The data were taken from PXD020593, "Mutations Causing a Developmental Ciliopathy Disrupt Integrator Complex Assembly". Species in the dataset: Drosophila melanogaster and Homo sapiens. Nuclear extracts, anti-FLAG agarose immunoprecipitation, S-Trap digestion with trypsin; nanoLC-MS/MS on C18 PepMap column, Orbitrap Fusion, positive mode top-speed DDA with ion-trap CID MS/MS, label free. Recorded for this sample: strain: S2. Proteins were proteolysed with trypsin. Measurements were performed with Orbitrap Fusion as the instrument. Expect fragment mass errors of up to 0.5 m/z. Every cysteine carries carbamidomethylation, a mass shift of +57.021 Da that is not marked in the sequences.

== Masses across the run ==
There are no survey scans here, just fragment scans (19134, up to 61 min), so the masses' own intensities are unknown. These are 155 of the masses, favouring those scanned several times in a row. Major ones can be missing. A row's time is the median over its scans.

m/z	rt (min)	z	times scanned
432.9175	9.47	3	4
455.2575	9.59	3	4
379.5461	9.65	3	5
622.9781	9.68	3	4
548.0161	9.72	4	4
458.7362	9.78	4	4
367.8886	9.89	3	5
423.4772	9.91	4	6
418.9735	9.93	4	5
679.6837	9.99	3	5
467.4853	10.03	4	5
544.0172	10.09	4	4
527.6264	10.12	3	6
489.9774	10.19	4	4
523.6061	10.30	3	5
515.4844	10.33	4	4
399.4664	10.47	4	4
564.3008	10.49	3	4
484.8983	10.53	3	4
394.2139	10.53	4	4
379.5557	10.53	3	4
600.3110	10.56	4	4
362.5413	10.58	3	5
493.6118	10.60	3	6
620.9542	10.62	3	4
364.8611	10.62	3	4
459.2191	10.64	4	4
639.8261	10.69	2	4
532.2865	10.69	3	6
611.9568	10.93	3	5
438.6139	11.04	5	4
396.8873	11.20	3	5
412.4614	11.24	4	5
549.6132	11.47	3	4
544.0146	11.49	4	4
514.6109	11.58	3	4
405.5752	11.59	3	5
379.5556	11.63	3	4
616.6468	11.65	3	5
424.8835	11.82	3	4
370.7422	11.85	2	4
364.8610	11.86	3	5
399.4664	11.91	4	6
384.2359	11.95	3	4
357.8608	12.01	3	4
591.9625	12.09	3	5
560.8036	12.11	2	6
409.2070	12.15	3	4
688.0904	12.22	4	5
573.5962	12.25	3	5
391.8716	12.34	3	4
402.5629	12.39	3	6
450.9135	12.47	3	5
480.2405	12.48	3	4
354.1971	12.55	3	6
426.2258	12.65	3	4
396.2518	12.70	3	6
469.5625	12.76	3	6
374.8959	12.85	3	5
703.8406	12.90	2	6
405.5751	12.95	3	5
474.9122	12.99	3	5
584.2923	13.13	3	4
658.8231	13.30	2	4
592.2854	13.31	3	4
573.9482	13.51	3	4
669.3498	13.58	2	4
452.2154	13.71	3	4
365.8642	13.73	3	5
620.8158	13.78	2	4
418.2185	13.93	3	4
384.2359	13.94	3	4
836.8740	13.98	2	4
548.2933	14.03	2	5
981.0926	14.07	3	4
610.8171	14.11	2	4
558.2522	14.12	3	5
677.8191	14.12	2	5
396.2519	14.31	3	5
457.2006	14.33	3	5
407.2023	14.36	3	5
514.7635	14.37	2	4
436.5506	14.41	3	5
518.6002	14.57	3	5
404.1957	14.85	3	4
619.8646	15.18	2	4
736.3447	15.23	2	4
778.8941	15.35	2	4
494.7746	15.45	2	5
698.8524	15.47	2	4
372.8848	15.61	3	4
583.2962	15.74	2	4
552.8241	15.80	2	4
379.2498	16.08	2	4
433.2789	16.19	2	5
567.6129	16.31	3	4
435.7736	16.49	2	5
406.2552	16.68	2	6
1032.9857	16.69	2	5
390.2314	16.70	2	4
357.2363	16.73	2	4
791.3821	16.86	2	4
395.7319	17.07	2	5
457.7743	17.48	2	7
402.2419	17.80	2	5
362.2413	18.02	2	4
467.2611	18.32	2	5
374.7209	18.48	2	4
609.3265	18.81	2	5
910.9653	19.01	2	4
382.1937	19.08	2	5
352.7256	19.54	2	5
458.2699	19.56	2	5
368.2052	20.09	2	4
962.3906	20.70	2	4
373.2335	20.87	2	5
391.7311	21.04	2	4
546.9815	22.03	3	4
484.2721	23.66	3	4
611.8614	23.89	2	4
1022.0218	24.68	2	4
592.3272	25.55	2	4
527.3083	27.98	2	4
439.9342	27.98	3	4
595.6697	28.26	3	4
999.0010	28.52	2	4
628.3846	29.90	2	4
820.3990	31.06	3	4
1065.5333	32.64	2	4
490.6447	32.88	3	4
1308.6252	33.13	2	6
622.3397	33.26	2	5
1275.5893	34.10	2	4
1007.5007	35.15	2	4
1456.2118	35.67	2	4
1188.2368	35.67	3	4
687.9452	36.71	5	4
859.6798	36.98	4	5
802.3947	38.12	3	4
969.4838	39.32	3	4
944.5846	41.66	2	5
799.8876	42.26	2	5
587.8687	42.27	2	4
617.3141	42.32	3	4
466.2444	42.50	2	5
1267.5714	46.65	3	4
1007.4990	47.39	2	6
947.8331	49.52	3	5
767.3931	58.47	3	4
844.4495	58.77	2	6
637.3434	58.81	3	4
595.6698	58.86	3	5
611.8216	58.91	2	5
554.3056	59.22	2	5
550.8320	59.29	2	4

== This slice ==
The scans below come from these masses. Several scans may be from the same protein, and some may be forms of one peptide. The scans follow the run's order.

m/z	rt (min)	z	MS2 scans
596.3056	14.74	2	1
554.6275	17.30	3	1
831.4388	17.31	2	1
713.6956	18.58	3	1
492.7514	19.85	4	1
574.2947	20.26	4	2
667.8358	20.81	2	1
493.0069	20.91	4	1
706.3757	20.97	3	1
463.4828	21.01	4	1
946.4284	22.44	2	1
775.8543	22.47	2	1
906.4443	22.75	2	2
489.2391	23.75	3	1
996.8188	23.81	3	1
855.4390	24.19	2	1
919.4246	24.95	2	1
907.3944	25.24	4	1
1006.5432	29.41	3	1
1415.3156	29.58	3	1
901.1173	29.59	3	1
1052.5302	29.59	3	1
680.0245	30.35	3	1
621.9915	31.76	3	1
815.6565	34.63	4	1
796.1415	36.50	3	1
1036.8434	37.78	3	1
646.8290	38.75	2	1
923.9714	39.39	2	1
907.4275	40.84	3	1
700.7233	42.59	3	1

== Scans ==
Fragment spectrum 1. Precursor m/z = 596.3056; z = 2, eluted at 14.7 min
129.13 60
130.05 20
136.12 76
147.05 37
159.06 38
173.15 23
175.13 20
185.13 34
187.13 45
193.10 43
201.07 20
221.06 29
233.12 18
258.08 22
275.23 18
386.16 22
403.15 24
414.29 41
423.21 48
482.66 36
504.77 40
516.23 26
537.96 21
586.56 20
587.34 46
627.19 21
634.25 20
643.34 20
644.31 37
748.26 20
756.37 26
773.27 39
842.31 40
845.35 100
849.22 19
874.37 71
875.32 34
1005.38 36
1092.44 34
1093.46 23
Marked peaks:
y1 +K	147.05
y2 +Q	275.23
y3 +Q	403.15
y4 +L	516.23
y5 +Q	644.31
y6 +E	773.27
y7 +T	874.37
y8 +M	1005.38
y9 +S	1092.44
b2 +VS	187.13
y2-NH3	258.08
y3-NH3	386.16
y5-NH3	627.19
y6-NH3	756.37
a2	159.06
parent-H2O++	587.34
y7 M+1	875.32
y9 M+1	1093.46
Peptide matches: {"VSMTEQLQQK": "99%"}

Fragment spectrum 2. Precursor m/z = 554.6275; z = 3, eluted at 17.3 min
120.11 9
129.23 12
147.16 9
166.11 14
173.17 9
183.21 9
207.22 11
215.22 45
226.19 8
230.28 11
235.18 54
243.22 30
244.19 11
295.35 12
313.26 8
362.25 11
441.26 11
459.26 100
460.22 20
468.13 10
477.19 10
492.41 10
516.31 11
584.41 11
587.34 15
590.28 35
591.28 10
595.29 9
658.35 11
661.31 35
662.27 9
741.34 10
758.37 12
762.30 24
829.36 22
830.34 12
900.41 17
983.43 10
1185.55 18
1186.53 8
Marked peaks:
y1 +K	147.16
y3 +SQ	362.25
y4 +P	459.26
y5 +M	590.28
y6 +A	661.31
y7 +T	762.30
y12	1185.55
b2 +LE	243.22
b4 +PH	477.19
b8	829.36
b9 +A	900.41
y4-H2O	441.26
y12-H2O++	584.41
b10-H2O++	492.41
a2	215.22
y4++ or b4-H2O++	230.28
b7 or b15++	758.37
y4 M+1	460.22
y5 M+1	591.28
y6 M+1	662.27
b8 M+1	830.34
y12 M+1	1186.53
Peptide matches: {"LEPHPLAAATAMPSQK": "99%"}

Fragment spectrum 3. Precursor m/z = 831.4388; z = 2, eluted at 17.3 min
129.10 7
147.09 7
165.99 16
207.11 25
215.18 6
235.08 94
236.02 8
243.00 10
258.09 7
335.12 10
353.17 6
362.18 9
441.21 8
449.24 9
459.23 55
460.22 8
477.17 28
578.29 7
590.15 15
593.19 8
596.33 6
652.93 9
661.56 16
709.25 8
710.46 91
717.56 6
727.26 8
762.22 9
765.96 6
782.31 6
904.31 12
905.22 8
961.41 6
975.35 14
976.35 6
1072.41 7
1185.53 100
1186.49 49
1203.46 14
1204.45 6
The same neutral mass as scan 2, at another charge and at about the same time. Recurring here: scan 2's b2, b4, y1, y3, y4, y5, y7 and y12.
Marked peaks:
y1 +K	147.09
y3 +SQ	362.18
y4 +P	459.23
y5 +M	590.15
y7 +TA	762.22
y9 +AA	904.31
y10 +A	975.35
y12 +PL	1185.53
y14++ +PH	710.46
b2 +LE	243.00
b4 +PH	477.17
b11	1072.41
b12 +M	1203.46
y1-H2O	129.10
y2-NH3	258.09
y4-H2O	441.21
y13-H2O++	652.93
y15-H2O++	765.96
a2	215.18
a4	449.24
y12++ or b12-H2O++	593.19
y4 M+1	460.22
y9 M+1	905.22
y10 M+1	976.35
y12 M+1	1186.49
b12 M+1	1204.45
Peptide matches: {"LEPHPLAAATAMPSQK": "99%"}

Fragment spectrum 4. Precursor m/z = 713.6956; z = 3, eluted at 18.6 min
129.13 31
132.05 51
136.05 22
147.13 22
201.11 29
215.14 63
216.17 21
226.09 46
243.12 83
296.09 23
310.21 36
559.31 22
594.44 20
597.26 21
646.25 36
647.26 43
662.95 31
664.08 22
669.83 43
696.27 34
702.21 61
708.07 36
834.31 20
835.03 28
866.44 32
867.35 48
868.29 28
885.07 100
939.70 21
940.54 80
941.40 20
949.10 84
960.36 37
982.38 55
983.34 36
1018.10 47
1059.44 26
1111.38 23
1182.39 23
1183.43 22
Marked peaks:
y1 +K	147.13
y2 +Y	310.21
y5 +TSV	597.26
y8 +DTF	960.36
y9 +V	1059.44
y10++ +K	594.44
y11++ +H	662.95
y14++ +TIE	834.31
y15++ +T	885.07
y16++ +Q	949.10
b2 +NQ	243.12
y1-H2O	129.13
b2-NH3	226.09
a2	215.14
parent-H2O+++	708.07
imm(Y)	136.05
Peptide matches: {"NQQTTIEHKVDTFTSVYK": "99%"}

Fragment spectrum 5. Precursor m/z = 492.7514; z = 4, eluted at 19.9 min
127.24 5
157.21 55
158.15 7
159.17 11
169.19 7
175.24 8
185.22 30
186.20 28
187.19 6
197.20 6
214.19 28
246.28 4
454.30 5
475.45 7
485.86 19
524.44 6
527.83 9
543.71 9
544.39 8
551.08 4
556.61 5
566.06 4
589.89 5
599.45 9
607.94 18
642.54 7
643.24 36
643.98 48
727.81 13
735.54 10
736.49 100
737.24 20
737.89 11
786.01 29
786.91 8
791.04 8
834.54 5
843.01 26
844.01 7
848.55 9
Marked peaks:
y1 +R	175.24
y3++ +CR	246.28
y7++	475.45
y8++ +H	543.71
y9++ +Q	607.94
y10++ +A	643.24
y11++ +W	736.49
y12++ +V	786.01
y12+++	524.44
y13++ +N	843.01
b2 +AL	185.22
a2 or y1-H2O	157.21
y11-NH3++ or y11-H2O++	727.81
imm(W)	159.17
Peptide matches: {"ALVNVWAQHLSEECRR": "99%"}

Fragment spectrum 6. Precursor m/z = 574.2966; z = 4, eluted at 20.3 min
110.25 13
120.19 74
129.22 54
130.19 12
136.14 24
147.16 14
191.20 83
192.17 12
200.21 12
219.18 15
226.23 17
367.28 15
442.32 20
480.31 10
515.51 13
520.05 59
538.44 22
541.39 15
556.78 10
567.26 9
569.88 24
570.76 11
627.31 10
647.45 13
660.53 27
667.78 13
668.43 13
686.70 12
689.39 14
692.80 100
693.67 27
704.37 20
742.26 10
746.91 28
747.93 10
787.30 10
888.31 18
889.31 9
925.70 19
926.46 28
Marked peaks:
y1 +K	147.16
y3 +GY	367.28
y4 +I	480.31
y5 +F	627.31
y6 +C	787.30
y7 +T	888.31
y11++	667.78
y17+++	660.53
y18+++ +P	692.80
b2 +AF	219.18
b12++	647.45
b13++ +L	704.37
b15+++ +TC	556.78
y1-H2O	129.22
a2	191.20
b5-H2O or y14+++	541.39
imm(H)	110.25
imm(F)	120.19
imm(Y)	136.14
y7 M+1	889.31
Peptide matches: {"AFPKDDASKPVHLTCFIGYK": "99%"}

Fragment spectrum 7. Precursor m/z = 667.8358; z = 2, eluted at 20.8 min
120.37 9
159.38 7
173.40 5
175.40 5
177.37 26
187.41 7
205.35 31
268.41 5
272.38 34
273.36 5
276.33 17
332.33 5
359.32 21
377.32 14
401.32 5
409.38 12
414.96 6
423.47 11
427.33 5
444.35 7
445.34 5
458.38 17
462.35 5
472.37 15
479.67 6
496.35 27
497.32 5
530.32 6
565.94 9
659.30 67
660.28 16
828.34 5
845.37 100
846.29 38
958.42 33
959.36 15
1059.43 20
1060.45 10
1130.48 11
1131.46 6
Marked peaks:
y1 +R	175.40
y2 +P	272.38
y3 +H	409.38
y4 +S	496.35
y6 +WY	845.37
y6++	423.47
y7 +L	958.42
y8 +T	1059.43
y8++	530.32
y9 +A	1130.48
y9++	565.94
b2 +GF	205.35
b3 +A	276.33
b4 +T	377.32
y6-NH3	828.34
b2-H2O	187.41
b4-H2O	359.32
b5-H2O	472.37
a2	177.37
a5	462.35
imm(F)	120.37
imm(W)	159.38
y4 M+1	497.32
y6 M+1	846.29
y7 M+1	959.36
y8 M+1	1060.45
y9 M+1	1131.46
Peptide matches: {"GFATLWYSHPR": "99%"}

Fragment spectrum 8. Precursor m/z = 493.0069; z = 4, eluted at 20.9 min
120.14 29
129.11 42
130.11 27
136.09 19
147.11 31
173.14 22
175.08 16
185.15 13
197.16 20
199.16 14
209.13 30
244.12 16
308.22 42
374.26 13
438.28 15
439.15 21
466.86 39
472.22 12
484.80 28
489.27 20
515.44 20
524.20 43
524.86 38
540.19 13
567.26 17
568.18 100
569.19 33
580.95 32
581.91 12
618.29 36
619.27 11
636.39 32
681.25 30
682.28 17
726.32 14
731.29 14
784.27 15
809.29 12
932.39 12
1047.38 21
Marked peaks:
y1 +K	147.11
y3 +KV	374.26
y4 +D	489.27
y5 +E	618.29
y6 +I	731.29
y8++ +GS	438.28
y9 +G	932.39
y9++	466.86
y10 +N(deam)	1047.38
y10++	524.20
y11++ +L	580.95
b2 +AH	209.13
b3 +V	308.22
b4 +M	439.15
b5 +E	568.18
b6 +I	681.25
b7 +Q	809.29
y1-H2O	129.11
y4-NH3	472.22
y10-H2O++	515.44
b11-H2O++	567.26
a5	540.19
b5 M+1	569.19
y5 M+1	619.27
b6 M+1	682.28
Peptide matches: {"AHVMEIQLN(deam)GGSIEDKVK": "90%"}

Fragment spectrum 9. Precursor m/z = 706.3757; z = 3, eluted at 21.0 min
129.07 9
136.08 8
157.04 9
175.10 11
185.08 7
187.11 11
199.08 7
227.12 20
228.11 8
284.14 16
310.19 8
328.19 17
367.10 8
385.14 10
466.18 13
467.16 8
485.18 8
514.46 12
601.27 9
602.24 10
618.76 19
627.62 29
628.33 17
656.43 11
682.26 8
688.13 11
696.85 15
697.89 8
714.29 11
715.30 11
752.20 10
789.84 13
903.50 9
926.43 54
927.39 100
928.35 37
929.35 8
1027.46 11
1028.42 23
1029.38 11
Marked peaks: nothing assigned
Peptide matches: unidentified

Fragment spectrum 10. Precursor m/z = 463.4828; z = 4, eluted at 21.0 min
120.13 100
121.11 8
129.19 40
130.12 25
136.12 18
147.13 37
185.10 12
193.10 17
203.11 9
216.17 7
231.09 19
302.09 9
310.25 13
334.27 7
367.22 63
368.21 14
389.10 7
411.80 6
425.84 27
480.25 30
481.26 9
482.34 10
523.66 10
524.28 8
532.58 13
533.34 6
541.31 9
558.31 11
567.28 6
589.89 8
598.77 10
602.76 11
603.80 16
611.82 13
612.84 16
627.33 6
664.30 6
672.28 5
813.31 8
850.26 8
Compared with scan 6, the neutral mass is about 443.26 Da lighter. The peaks in common include that scan's y1, y3, y4 and y5. Moved by the same mass, divided by the ion's charge: that scan's b12++ to 425.84 (b8++ here), b13++ to 482.34 (b9++ here).
Marked peaks:
y1 +K	147.13
y2 +Y	310.25
y3 +G	367.22
y4 +I	480.25
y5 +F	627.33
y14+++	541.31
b2 +DD	231.09
b3 +A	302.09
b4 +S	389.10
b8++	425.84
b9++ +L	482.34
b11++ +TC	612.84
y1-H2O	129.19
b11-H2O++	603.80
a2	203.11
imm(F)	120.13
imm(Y)	136.12
y3 M+1	368.21
y4 M+1	481.26
Peptide matches: {"DDASKPVHLTCFIGYK": "99%"}

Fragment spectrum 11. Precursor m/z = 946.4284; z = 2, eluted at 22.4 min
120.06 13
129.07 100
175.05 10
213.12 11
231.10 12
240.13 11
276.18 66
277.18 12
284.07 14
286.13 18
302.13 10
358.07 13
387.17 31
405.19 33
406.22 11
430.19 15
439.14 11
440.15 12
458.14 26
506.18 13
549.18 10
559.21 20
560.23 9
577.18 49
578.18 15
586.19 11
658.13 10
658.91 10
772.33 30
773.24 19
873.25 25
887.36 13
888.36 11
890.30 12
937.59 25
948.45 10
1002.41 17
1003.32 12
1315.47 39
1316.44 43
Marked peaks:
y1 +R	175.05
y3 +YT	439.14
y4 +F	586.19
y5 +W	772.33
y6 +D	887.36
y7 +D	1002.41
y10 +PTD	1315.47
b3 +FKE	405.19
b4 +T	506.18
b5 +A	577.18
b8 +PTD	890.30
b3-H2O	387.17
b5-H2O	559.21
a5	549.18
y2 or b2	276.18
parent-H2O++	937.59
b3 M+1	406.22
b5 M+1	578.18
y7 M+1	1003.32
Peptide matches: {"FKETAPTDDDWFYTR": "99%"}

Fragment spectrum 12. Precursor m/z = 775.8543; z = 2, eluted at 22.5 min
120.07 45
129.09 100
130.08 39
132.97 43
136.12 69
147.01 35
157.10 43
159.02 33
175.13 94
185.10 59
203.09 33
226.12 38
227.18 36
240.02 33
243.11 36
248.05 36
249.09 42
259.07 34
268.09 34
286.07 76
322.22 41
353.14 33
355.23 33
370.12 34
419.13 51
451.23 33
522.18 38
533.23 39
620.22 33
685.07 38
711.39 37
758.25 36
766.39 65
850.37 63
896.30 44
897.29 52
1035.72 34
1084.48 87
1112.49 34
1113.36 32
Marked peaks: nothing assigned
Peptide matches: not identified

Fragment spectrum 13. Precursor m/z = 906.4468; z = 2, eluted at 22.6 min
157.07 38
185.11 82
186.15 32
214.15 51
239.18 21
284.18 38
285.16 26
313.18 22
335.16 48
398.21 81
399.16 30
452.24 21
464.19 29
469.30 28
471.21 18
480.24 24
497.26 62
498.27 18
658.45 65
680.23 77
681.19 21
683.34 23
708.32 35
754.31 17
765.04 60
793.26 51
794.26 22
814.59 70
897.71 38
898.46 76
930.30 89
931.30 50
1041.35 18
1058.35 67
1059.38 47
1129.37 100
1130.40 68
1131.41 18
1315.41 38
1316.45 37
Compared with scan 5, the neutral mass is about 156.10 Da lighter. Recurring here: that scan's b2. Shifted by that mass, divided by the ion's charge: that scan's y11++ to 658.45 (y10++ here), y12++ to 708.32 (y11++ here), y13++ to 765.04 (y12++ here).
Marked peaks:
y2 +CR	335.16
y3 +E	464.19
y5 +SE	680.23
y6 +L	793.26
y7 +H	930.30
y8 +Q	1058.35
y9 +A	1129.37
y10 +W	1315.41
y10++	658.45
y11++ +V	708.32
y12++ +N	765.04
y13++ +V	814.59
b2 +AL	185.11
b3 +V	284.18
b4 +N	398.21
b5 +V	497.26
b6 +W	683.34
b7 +A	754.31
y8-NH3	1041.35
b5-NH3	480.24
a5	469.30
a2 or y1-H2O	157.07
parent-H2O++	897.71
b4 M+1	399.16
b5 M+1	498.27
y5 M+1	681.19
y6 M+1	794.26
y7 M+1	931.30
y8 M+1	1059.38
y9 M+1	1130.40
y10 M+1	1316.45
Peptide matches: {"ALVNVWAQHLSEECR": "99%"}

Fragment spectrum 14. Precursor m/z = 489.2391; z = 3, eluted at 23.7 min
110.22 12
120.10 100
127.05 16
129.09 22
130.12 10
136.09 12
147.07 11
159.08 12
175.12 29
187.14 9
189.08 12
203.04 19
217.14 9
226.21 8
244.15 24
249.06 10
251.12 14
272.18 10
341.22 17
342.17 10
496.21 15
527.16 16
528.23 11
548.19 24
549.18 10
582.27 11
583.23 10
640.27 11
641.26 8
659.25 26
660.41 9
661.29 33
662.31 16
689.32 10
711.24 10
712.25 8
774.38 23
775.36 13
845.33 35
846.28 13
Against scan 7, this peptide measures about 131.04 Da heavier. The peaks in common include scan 7's y1, y2, y4 and y6.
Marked peaks:
y1 +R	175.12
y2 +P	272.18
y4 +SH	496.21
y5 +Y	659.25
y6 +W	845.33
b2 +MG	189.08
imm(F)	120.10
imm(Y)	136.09
imm(W)	159.08
y5 M+1	660.41
y6 M+1	846.28
Peptide matches: {"MGFATLWYSHPR": "99%"}

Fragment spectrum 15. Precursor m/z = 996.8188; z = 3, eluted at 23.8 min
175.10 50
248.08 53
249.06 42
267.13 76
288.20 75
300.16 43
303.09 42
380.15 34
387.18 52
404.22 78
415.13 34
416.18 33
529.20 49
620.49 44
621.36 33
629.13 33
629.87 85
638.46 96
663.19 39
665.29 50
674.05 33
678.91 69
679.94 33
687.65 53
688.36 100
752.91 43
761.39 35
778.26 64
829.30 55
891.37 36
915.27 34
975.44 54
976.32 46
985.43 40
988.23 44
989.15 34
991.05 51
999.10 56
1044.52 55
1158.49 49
Marked peaks:
y2 +TK	248.08
y4 +GV	404.22
y6 +CV	663.19
y7 +D	778.26
y8 +I	891.37
b2 +EH	267.13
b3 +L	380.15
b8	975.44
b11++ +VSN	638.46
b13++ +VF	761.39
parent-H2O+++	991.05
Peptide matches: {"EHLEKPIQVSNVFGQDEM(ox)IDCVGVTK": "90%"}

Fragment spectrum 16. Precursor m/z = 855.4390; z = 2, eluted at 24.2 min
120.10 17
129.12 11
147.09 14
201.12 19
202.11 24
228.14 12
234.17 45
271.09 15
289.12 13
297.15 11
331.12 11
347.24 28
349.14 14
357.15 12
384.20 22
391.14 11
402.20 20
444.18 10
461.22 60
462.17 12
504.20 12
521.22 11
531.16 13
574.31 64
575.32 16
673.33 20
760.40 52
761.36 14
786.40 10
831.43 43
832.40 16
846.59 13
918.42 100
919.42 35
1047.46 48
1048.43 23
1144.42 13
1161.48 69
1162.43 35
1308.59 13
Marked peaks:
y1 +K	147.09
y2 +S	234.17
y3 +L	347.24
y4 +N	461.22
y5 +L	574.31
y6 +V	673.33
y7 +S	760.40
y8 +A	831.43
y9 +S	918.42
y10 +E	1047.46
y11 +N	1161.48
y12 +F	1308.59
b2 +LS	201.12
b4 +NS	402.20
y1-H2O	129.12
y4-NH3	444.18
b3-H2O	297.15
b4-H2O	384.20
b5-H2O	531.16
a5	521.22
parent-H2O++	846.59
imm(F)	120.10
y4 M+1	462.17
y5 M+1	575.32
y7 M+1	761.36
y8 M+1	832.40
y9 M+1	919.42
y10 M+1	1048.43
y11 M+1	1162.43
Peptide matches: {"LSNSFNESASVLNLSK": "99%"}

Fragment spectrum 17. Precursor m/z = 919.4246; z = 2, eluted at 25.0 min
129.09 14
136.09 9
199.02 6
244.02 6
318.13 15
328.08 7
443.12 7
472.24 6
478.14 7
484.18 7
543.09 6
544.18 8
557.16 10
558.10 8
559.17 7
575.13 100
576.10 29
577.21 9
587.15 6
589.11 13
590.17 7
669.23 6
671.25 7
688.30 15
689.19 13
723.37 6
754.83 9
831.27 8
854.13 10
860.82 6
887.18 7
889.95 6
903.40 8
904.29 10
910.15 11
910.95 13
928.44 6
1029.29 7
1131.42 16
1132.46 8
Marked peaks:
y4	478.14
y5 +P	575.13
y6 +I	688.30
y8 +SQ	903.40
y1-H2O	129.09
y5-H2O	557.16
y6-NH3	671.25
b2-H2O	199.02
b3-H2O	328.08
b4-NH3	443.12
b5-H2O	589.11
y3 or a3	318.13
y10 or b10-H2O	1131.42
parent-H2O++	910.15
y5 M+1	576.10
Peptide matches: {"ESENFVDLSQIPCNGK picked at isotope +1": "98%"}

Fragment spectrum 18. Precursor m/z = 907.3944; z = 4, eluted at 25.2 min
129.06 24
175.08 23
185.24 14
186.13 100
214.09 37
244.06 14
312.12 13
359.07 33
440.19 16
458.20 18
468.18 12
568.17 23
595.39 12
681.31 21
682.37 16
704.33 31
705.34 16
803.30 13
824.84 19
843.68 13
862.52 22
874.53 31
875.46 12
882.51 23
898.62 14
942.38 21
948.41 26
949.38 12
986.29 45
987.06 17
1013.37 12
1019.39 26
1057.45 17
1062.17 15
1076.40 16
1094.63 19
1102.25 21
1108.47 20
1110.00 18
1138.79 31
Marked peaks:
y1 +R	175.08
y2 +H	312.12
y3 +Q	440.19
y4 +Q	568.17
y5 +L	681.31
y13++	824.84
y14++ +D	882.51
y19++	1110.00
y22+++ +N(deam)GH	843.68
y23+++ +G	862.52
y25+++ +EE	948.41
y26+++ +L	986.29
y27+++ +V	1019.39
y30+++ +DQD	1138.79
b2 +NV	214.09
b21++	1076.40
a2	186.13
Peptide matches: {"NVDQDVLEEGN(deam)GHGDAVIDGDDYEEQMLQQHR": "70%", "NVDQ(deam)DVLEEGNGHGDAVIDGDDYEEQMLQQHR": "5%"}
Same sequence; the site is what is uncertain.

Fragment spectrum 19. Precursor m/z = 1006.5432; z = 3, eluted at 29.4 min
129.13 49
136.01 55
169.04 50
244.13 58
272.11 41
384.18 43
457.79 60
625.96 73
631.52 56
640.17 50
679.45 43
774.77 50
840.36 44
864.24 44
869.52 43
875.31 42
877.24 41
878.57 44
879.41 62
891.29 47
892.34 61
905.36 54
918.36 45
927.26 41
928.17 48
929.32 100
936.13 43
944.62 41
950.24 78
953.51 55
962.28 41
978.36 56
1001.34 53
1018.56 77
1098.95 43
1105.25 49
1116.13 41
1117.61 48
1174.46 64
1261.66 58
Marked peaks:
y8	905.36
y9 +L	1018.56
y10 +V	1117.61
y17++	879.41
b3 +LNR	384.18
b8	891.29
b9 +S	978.36
b11 +PV	1174.46
b12 +S	1261.66
b12++	631.52
Peptide matches: {"LNRPPEAISPVSPLGN(deam)GTVVLEEQTLSAK": "65%"}

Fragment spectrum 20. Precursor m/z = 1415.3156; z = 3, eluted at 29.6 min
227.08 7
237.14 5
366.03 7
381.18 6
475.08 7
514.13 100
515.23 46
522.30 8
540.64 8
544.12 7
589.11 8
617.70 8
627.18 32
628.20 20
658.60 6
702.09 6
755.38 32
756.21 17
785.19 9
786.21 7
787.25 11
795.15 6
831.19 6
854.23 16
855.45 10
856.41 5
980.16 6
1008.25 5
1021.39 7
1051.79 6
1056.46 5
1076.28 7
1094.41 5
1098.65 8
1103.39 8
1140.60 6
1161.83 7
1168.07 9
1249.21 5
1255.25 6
Marked peaks:
y4	514.13
y5 +L	627.18
y6 +Q	755.38
y7 +V	854.23
y10++ +PLL	589.11
y11++ +G	617.70
y24++	1255.25
b7	785.19
b10 +PDT	1098.65
y9++ or b10-H2O++	540.64
y4 M+1	515.23
y6 M+1	756.21
Peptide matches: {"SSFVQHVPDTAMCAGFPEGGQDSCQGDSGGPLLVQLPNQR": "90%"}

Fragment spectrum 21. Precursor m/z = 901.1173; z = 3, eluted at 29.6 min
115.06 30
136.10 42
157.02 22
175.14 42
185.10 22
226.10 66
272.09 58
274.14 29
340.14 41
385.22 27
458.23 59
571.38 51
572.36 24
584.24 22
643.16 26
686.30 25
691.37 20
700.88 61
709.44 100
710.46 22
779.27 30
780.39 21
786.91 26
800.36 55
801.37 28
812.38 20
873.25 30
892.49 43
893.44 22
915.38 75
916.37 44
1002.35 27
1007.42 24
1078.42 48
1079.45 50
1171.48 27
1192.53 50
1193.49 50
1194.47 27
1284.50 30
Marked peaks:
y1 +R	175.14
y2 +V	274.14
y4 +AI	458.23
y5 +I	571.38
y6 +D	686.30
y7 +N	800.36
y8 +D	915.38
y9 +Y	1078.42
y10 +N	1192.53
y12++ +PQ	709.44
b2 +IA	185.10
b7	779.27
b8 +I	892.49
b9 +D	1007.42
b11 +YN	1284.50
b11++	643.16
b12++ +P	691.37
b14++ +QN	812.38
a2 or y1-H2O	157.02
imm(Y)	136.10
y5 M+1	572.36
y7 M+1	801.37
b8 M+1	893.44
y8 M+1	916.37
Peptide matches: {"IANMVLHIDYNPQNYDNDIAIVR": "99%"}

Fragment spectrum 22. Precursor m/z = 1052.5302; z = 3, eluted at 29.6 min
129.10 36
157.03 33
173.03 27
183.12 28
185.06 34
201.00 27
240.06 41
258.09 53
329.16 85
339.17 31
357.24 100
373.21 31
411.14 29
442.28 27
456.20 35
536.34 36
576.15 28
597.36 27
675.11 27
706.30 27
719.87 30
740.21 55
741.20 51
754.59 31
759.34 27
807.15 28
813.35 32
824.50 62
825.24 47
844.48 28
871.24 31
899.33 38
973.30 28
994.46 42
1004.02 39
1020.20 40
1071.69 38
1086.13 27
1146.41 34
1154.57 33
Marked peaks:
y6	740.21
y7 +M	871.24
y10 +GFA	1146.41
b2 +VT	201.00
b3 +G	258.09
b4 +V	357.24
b5 +V	456.20
b16++	754.59
b29+++	994.46
y1-H2O	157.03
b2-H2O	183.12
b3-H2O	240.06
a2	173.03
Peptide matches: {"VTGVVLDSGDGVTHAVPIYEGFAMPHSIMR": "90%"}

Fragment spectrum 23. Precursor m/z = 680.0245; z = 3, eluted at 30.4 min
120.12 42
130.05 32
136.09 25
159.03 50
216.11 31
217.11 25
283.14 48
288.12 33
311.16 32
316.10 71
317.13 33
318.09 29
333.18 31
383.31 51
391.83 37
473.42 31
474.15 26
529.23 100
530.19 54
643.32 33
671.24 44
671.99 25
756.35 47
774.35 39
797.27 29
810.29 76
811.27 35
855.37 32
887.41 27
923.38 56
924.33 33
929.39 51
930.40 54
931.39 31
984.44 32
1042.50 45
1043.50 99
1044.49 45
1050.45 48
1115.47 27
Marked peaks:
y2 +WK	333.18
y4 +PV	529.23
y6 +NL	756.35
y7 +V	855.37
y8 +E	984.44
y9 +M	1115.47
y11++ +IL	671.24
b8	810.29
b9 +L	923.38
imm(F)	120.12
imm(W)	159.03
b8 M+1	811.27
b9 M+1	924.33
Peptide matches: {"FGGPHSNILMEVNLPVWK": "99%"}

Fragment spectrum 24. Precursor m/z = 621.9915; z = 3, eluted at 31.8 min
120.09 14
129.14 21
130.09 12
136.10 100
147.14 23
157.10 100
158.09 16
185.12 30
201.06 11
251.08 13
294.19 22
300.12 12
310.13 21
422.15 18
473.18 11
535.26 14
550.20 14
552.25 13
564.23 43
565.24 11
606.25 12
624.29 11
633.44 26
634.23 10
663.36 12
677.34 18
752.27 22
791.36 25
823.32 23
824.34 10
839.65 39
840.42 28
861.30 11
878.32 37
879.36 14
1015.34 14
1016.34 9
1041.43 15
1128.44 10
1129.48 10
Marked peaks:
y1 +K	147.14
y2 +F	294.19
y5 +GNV	564.23
y6 +L	677.34
y7 +N	791.36
y8 +S	878.32
y9 +Y	1041.43
b5	552.25
b7 +AE	752.27
b8 +A	823.32
b4-NH3	422.15
b5-NH3	535.26
b6-NH3	606.25
imm(F)	120.09
imm(Y)	136.10
y5 M+1	565.24
b8 M+1	824.34
y8 M+1	879.36
Peptide matches: {"QNPVLAEAYSNLGNVFK": "99%"}

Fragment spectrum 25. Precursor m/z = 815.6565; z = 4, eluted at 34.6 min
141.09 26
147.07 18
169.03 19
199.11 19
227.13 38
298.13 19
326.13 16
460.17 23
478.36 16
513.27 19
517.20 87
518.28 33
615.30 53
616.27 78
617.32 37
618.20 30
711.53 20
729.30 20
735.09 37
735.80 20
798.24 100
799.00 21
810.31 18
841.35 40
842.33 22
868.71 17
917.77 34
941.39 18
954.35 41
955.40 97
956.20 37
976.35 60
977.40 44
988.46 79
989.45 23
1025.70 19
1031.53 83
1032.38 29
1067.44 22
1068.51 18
Marked peaks:
y1 +K	147.07
y16++	976.35
y23+++	917.77
y24+++ +L	955.40
y25+++ +V	988.46
y26+++ +E	1031.53
b2 +AP	169.03
b3 +E	298.13
b4++ +V	199.11
b9++	513.27
a2	141.09
y22+++ or b23-H2O+++	868.71
Peptide matches: {"APEVLFRPDLLGEECEGIHDVLMYSIEK": "90%"}

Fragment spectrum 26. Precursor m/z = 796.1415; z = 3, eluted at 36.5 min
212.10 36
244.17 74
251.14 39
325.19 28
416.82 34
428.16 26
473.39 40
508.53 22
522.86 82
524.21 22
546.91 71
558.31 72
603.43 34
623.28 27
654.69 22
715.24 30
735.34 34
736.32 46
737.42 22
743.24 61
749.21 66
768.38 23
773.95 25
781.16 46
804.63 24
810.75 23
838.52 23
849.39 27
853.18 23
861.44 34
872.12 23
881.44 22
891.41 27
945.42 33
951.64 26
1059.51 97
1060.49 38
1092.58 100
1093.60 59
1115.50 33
Marked peaks:
y7	861.44
y9 +PT	1059.51
b7	735.34
b8++ +P	416.82
b9 +I	945.42
b9++	473.39
b10++ +V	522.86
b11 +A	1115.50
b11++	558.31
y9 M+1	1060.49
Peptide matches: {"QLSHGLVPIVAVLPTPLYLDLK": "90%"}

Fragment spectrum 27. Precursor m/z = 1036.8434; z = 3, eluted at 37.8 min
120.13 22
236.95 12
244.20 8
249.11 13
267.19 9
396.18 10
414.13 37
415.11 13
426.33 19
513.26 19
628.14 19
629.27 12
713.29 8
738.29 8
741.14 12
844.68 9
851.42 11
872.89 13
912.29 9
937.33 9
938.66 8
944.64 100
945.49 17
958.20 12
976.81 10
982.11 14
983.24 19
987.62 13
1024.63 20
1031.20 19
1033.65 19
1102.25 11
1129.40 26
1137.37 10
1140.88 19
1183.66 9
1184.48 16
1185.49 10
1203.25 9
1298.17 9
Marked peaks: nothing assigned
Peptide matches: not identified

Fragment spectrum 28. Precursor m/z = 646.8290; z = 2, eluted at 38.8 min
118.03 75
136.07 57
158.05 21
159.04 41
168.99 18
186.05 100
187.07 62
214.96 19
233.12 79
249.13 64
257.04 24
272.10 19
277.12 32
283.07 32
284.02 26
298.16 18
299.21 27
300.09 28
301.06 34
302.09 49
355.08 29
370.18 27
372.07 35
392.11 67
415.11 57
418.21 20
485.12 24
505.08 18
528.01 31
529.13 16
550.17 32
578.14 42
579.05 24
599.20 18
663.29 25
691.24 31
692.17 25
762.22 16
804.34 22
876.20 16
Marked peaks:
y1 +V	118.03
y2 +D	233.12
y4 +NA	418.21
b2 +YL	277.12
b3 +D	392.11
b4 +W	578.14
b5 +I	691.24
b6 +L	804.34
y2-H2O	214.96
a2	249.13
a4	550.17
a5	663.29
imm(W)	159.04
Peptide matches: {"YLDWILANADV": "99%"}

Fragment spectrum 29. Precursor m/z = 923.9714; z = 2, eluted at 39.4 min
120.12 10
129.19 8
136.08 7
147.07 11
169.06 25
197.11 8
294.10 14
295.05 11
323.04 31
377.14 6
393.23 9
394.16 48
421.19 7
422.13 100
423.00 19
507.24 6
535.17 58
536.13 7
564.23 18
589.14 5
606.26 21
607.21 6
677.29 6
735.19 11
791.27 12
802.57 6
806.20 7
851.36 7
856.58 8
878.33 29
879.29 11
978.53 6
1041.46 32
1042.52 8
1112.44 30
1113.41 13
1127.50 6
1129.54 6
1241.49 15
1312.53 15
Against scan 24, this peptide measures about 17.02 Da lighter. The peaks in common include that scan's y1, y2, y5, y6, y7, y8 and y9. Moved by the same mass: that scan's b5 to 535.17, b7 to 735.19, b8 to 806.20.
Marked peaks:
y1 +K	147.07
y2 +F	294.10
y3 +V	393.23
y5 +GN	564.23
y6 +L	677.29
y7 +N	791.27
y8 +S	878.33
y9 +Y	1041.46
y10 +A	1112.44
y11 +E	1241.49
y12 +A	1312.53
b3 +(pyro)-QNP	323.04
b4 +V	422.13
b5 +L	535.17
b6 +A	606.26
b7 +E	735.19
b8 +A	806.20
y15-H2O++	802.57
b6-NH3	589.14
a4	394.16
imm(F)	120.12
imm(Y)	136.08
b4 M+1	423.00
b5 M+1	536.13
b6 M+1	607.21
y8 M+1	879.29
y9 M+1	1042.52
y10 M+1	1113.41
Peptide matches: {"(pyro)-QNPVLAEAYSNLGNVFK": "99%"}

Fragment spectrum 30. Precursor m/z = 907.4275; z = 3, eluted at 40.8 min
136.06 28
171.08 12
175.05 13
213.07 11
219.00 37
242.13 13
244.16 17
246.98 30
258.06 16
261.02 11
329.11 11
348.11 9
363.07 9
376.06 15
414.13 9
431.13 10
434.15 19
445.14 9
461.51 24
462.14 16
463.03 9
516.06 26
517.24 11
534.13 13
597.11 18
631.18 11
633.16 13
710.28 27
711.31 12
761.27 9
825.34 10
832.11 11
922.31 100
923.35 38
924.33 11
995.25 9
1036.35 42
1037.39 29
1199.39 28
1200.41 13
Marked peaks:
y1 +R	175.05
y3 +CV	434.15
y4 +Y	597.11
y5 +L	710.28
y6 +D	825.34
y7 +P	922.31
y8 +N	1036.35
y9 +Y	1199.39
b2 +DM	246.98
b3 +E	376.06
b5 +SA	534.13
b6 +V	633.16
b7 +Q	761.27
b9 +AY	995.25
b4-H2O	445.14
b5-H2O	516.06
a2	219.00
a3	348.11
imm(Y)	136.06
b5-H2O M+1	517.24
y5 M+1	711.31
y7 M+1	923.35
y8 M+1	1037.39
y9 M+1	1200.41
Peptide matches: {"DMESAVQAYITALQYNPDLYCVR": "99%"}

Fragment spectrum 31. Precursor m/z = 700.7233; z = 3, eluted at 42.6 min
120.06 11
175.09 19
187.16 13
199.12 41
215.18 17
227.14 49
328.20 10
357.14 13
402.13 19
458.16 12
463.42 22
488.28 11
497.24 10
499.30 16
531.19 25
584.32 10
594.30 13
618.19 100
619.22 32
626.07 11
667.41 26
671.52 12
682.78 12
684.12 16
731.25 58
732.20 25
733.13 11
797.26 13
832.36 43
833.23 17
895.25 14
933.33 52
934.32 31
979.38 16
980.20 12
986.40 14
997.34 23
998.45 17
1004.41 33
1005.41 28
Marked peaks:
y1 +R	175.09
y3 +NL	402.13
y4 +E	531.19
y5 +S	618.19
y6 +L	731.25
y7 +T	832.36
y8 +T	933.33
y9 +A	1004.41
b2 +IL	227.14
b3 +T	328.20
b7	797.26
b9 +EA	997.34
b9++	499.30
b11++ +VA	584.32
y9-H2O	986.40
a2	199.12
y5 M+1	619.22
y6 M+1	732.20
y7 M+1	833.23
y8 M+1	934.32
b9 M+1	998.45
Peptide matches: {"ILTLDQIEAVATTLSENLR": "99%"}

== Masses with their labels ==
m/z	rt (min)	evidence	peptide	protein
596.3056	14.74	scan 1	VSMTEQLQQK	tacc
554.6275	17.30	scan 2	LEPHPLAAATAMPSQK	Mes2
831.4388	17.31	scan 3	LEPHPLAAATAMPSQK	Mes2
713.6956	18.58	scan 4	NQQTTIEHKVDTFTSVYK	RpS7
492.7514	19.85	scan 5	ALVNVWAQHLSEECRR	RpL3
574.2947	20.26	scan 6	AFPKDDASKPVHLTCFIGYK	RpL3
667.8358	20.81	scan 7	GFATLWYSHPR	RpS29
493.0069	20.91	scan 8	AHVMEIQLN(deam)GGSIEDKVK	RpL3
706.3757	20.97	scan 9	unassigned	-
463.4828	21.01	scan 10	DDASKPVHLTCFIGYK	RpL3
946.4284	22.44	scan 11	FKETAPTDDDWFYTR	RpS19b
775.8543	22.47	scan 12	unassigned	-
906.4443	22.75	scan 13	ALVNVWAQHLSEECR	RpL3
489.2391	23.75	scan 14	MGFATLWYSHPR	RpS29
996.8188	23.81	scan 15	EHLEKPIQVSNVFGQDEM(ox)IDCVGVTK	RpL3
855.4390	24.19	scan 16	LSNSFNESASVLNLSK	Mes2
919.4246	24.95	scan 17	ESENFVDLSQIPCNGK picked at isotope +1	sxc
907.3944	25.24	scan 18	NVDQDVLEEGN(deam)GHGDAVIDGDDYEEQMLQQHR (uncertain)	Mes2, if the peptide is right
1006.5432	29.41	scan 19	LNRPPEAISPVSPLGN(deam)GTVVLEEQTLSAK (uncertain)	tacc, if the peptide is right
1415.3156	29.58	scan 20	SSFVQHVPDTAMCAGFPEGGQDSCQGDSGGPLLVQLPNQR	Phenoloxidase-activating factor 2 (Q9VW19)
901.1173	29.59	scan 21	IANMVLHIDYNPQNYDNDIAIVR	Phenoloxidase-activating factor 2 (Q9VW19)
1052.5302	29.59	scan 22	VTGVVLDSGDGVTHAVPIYEGFAMPHSIMR	Arp1
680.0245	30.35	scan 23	FGGPHSNILMEVNLPVWK	Phenoloxidase-activating factor 2 (Q9VW19)
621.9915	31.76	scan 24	QNPVLAEAYSNLGNVFK	sxc
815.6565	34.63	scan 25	APEVLFRPDLLGEECEGIHDVLMYSIEK	Arp1
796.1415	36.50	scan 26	QLSHGLVPIVAVLPTPLYLDLK	tacc
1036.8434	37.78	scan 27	unassigned	-
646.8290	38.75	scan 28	YLDWILANADV	Phenoloxidase-activating factor 2 (Q9VW19)
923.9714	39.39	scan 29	(pyro)-QNPVLAEAYSNLGNVFK	sxc
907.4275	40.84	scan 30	DMESAVQAYITALQYNPDLYCVR	sxc
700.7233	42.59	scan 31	ILTLDQIEAVATTLSENLR	Hel89B

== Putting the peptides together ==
- Scans 1 and 26: 2 peptides of Transforming acidic coiled-coil protein, isoform K (tacc, A0A0B4JD97). These scans cover residues 607-628 and 1289-1298 of its 1322 residues. Scan 19 may belong here too.
- Scans 2, 3 and 16: 2 peptides of Mesoderm-expressed 2, isoform B (Mes2, Q9VNP3). These scans cover residues 33-48 and 192-207 of its 437 residues. Scan 18 may belong here too.
- Scans 5, 6, 8, 10, 13 and 15: 6 peptides of Large ribosomal subunit protein uL3 (RpL3, O16797). These scans cover residues 31-50, 101-116, 178-195 and 199-224 of its 416 residues.
- Scans 7 and 14: 2 peptides of Small ribosomal subunit protein uS14 (RpS29, Q9VH69). These scans cover residues 1-12 of its 56 residues.
- Scans 17, 24, 29 and 30: 3 peptides of UDP-N-acetylglucosamine--peptide N-acetylglucosaminyltransferase 110 kDa subunit (sxc, Q7KJA9). These scans cover residues 113-129, 167-189 and 636-651 of its 1059 residues.
- Scans 20, 21, 23 and 28: 4 peptides of Phenoloxidase-activating factor 2 (Dmel\CG9372, Q9VW19). These scans cover residues 248-270, 308-325, 331-370 and 398-408 of its 408 residues.
- Scans 22 and 25: 2 peptides of Actin-related protein 1 (Arp1, P45889). These scans cover residues 153-182 and 258-285 of its 376 residues.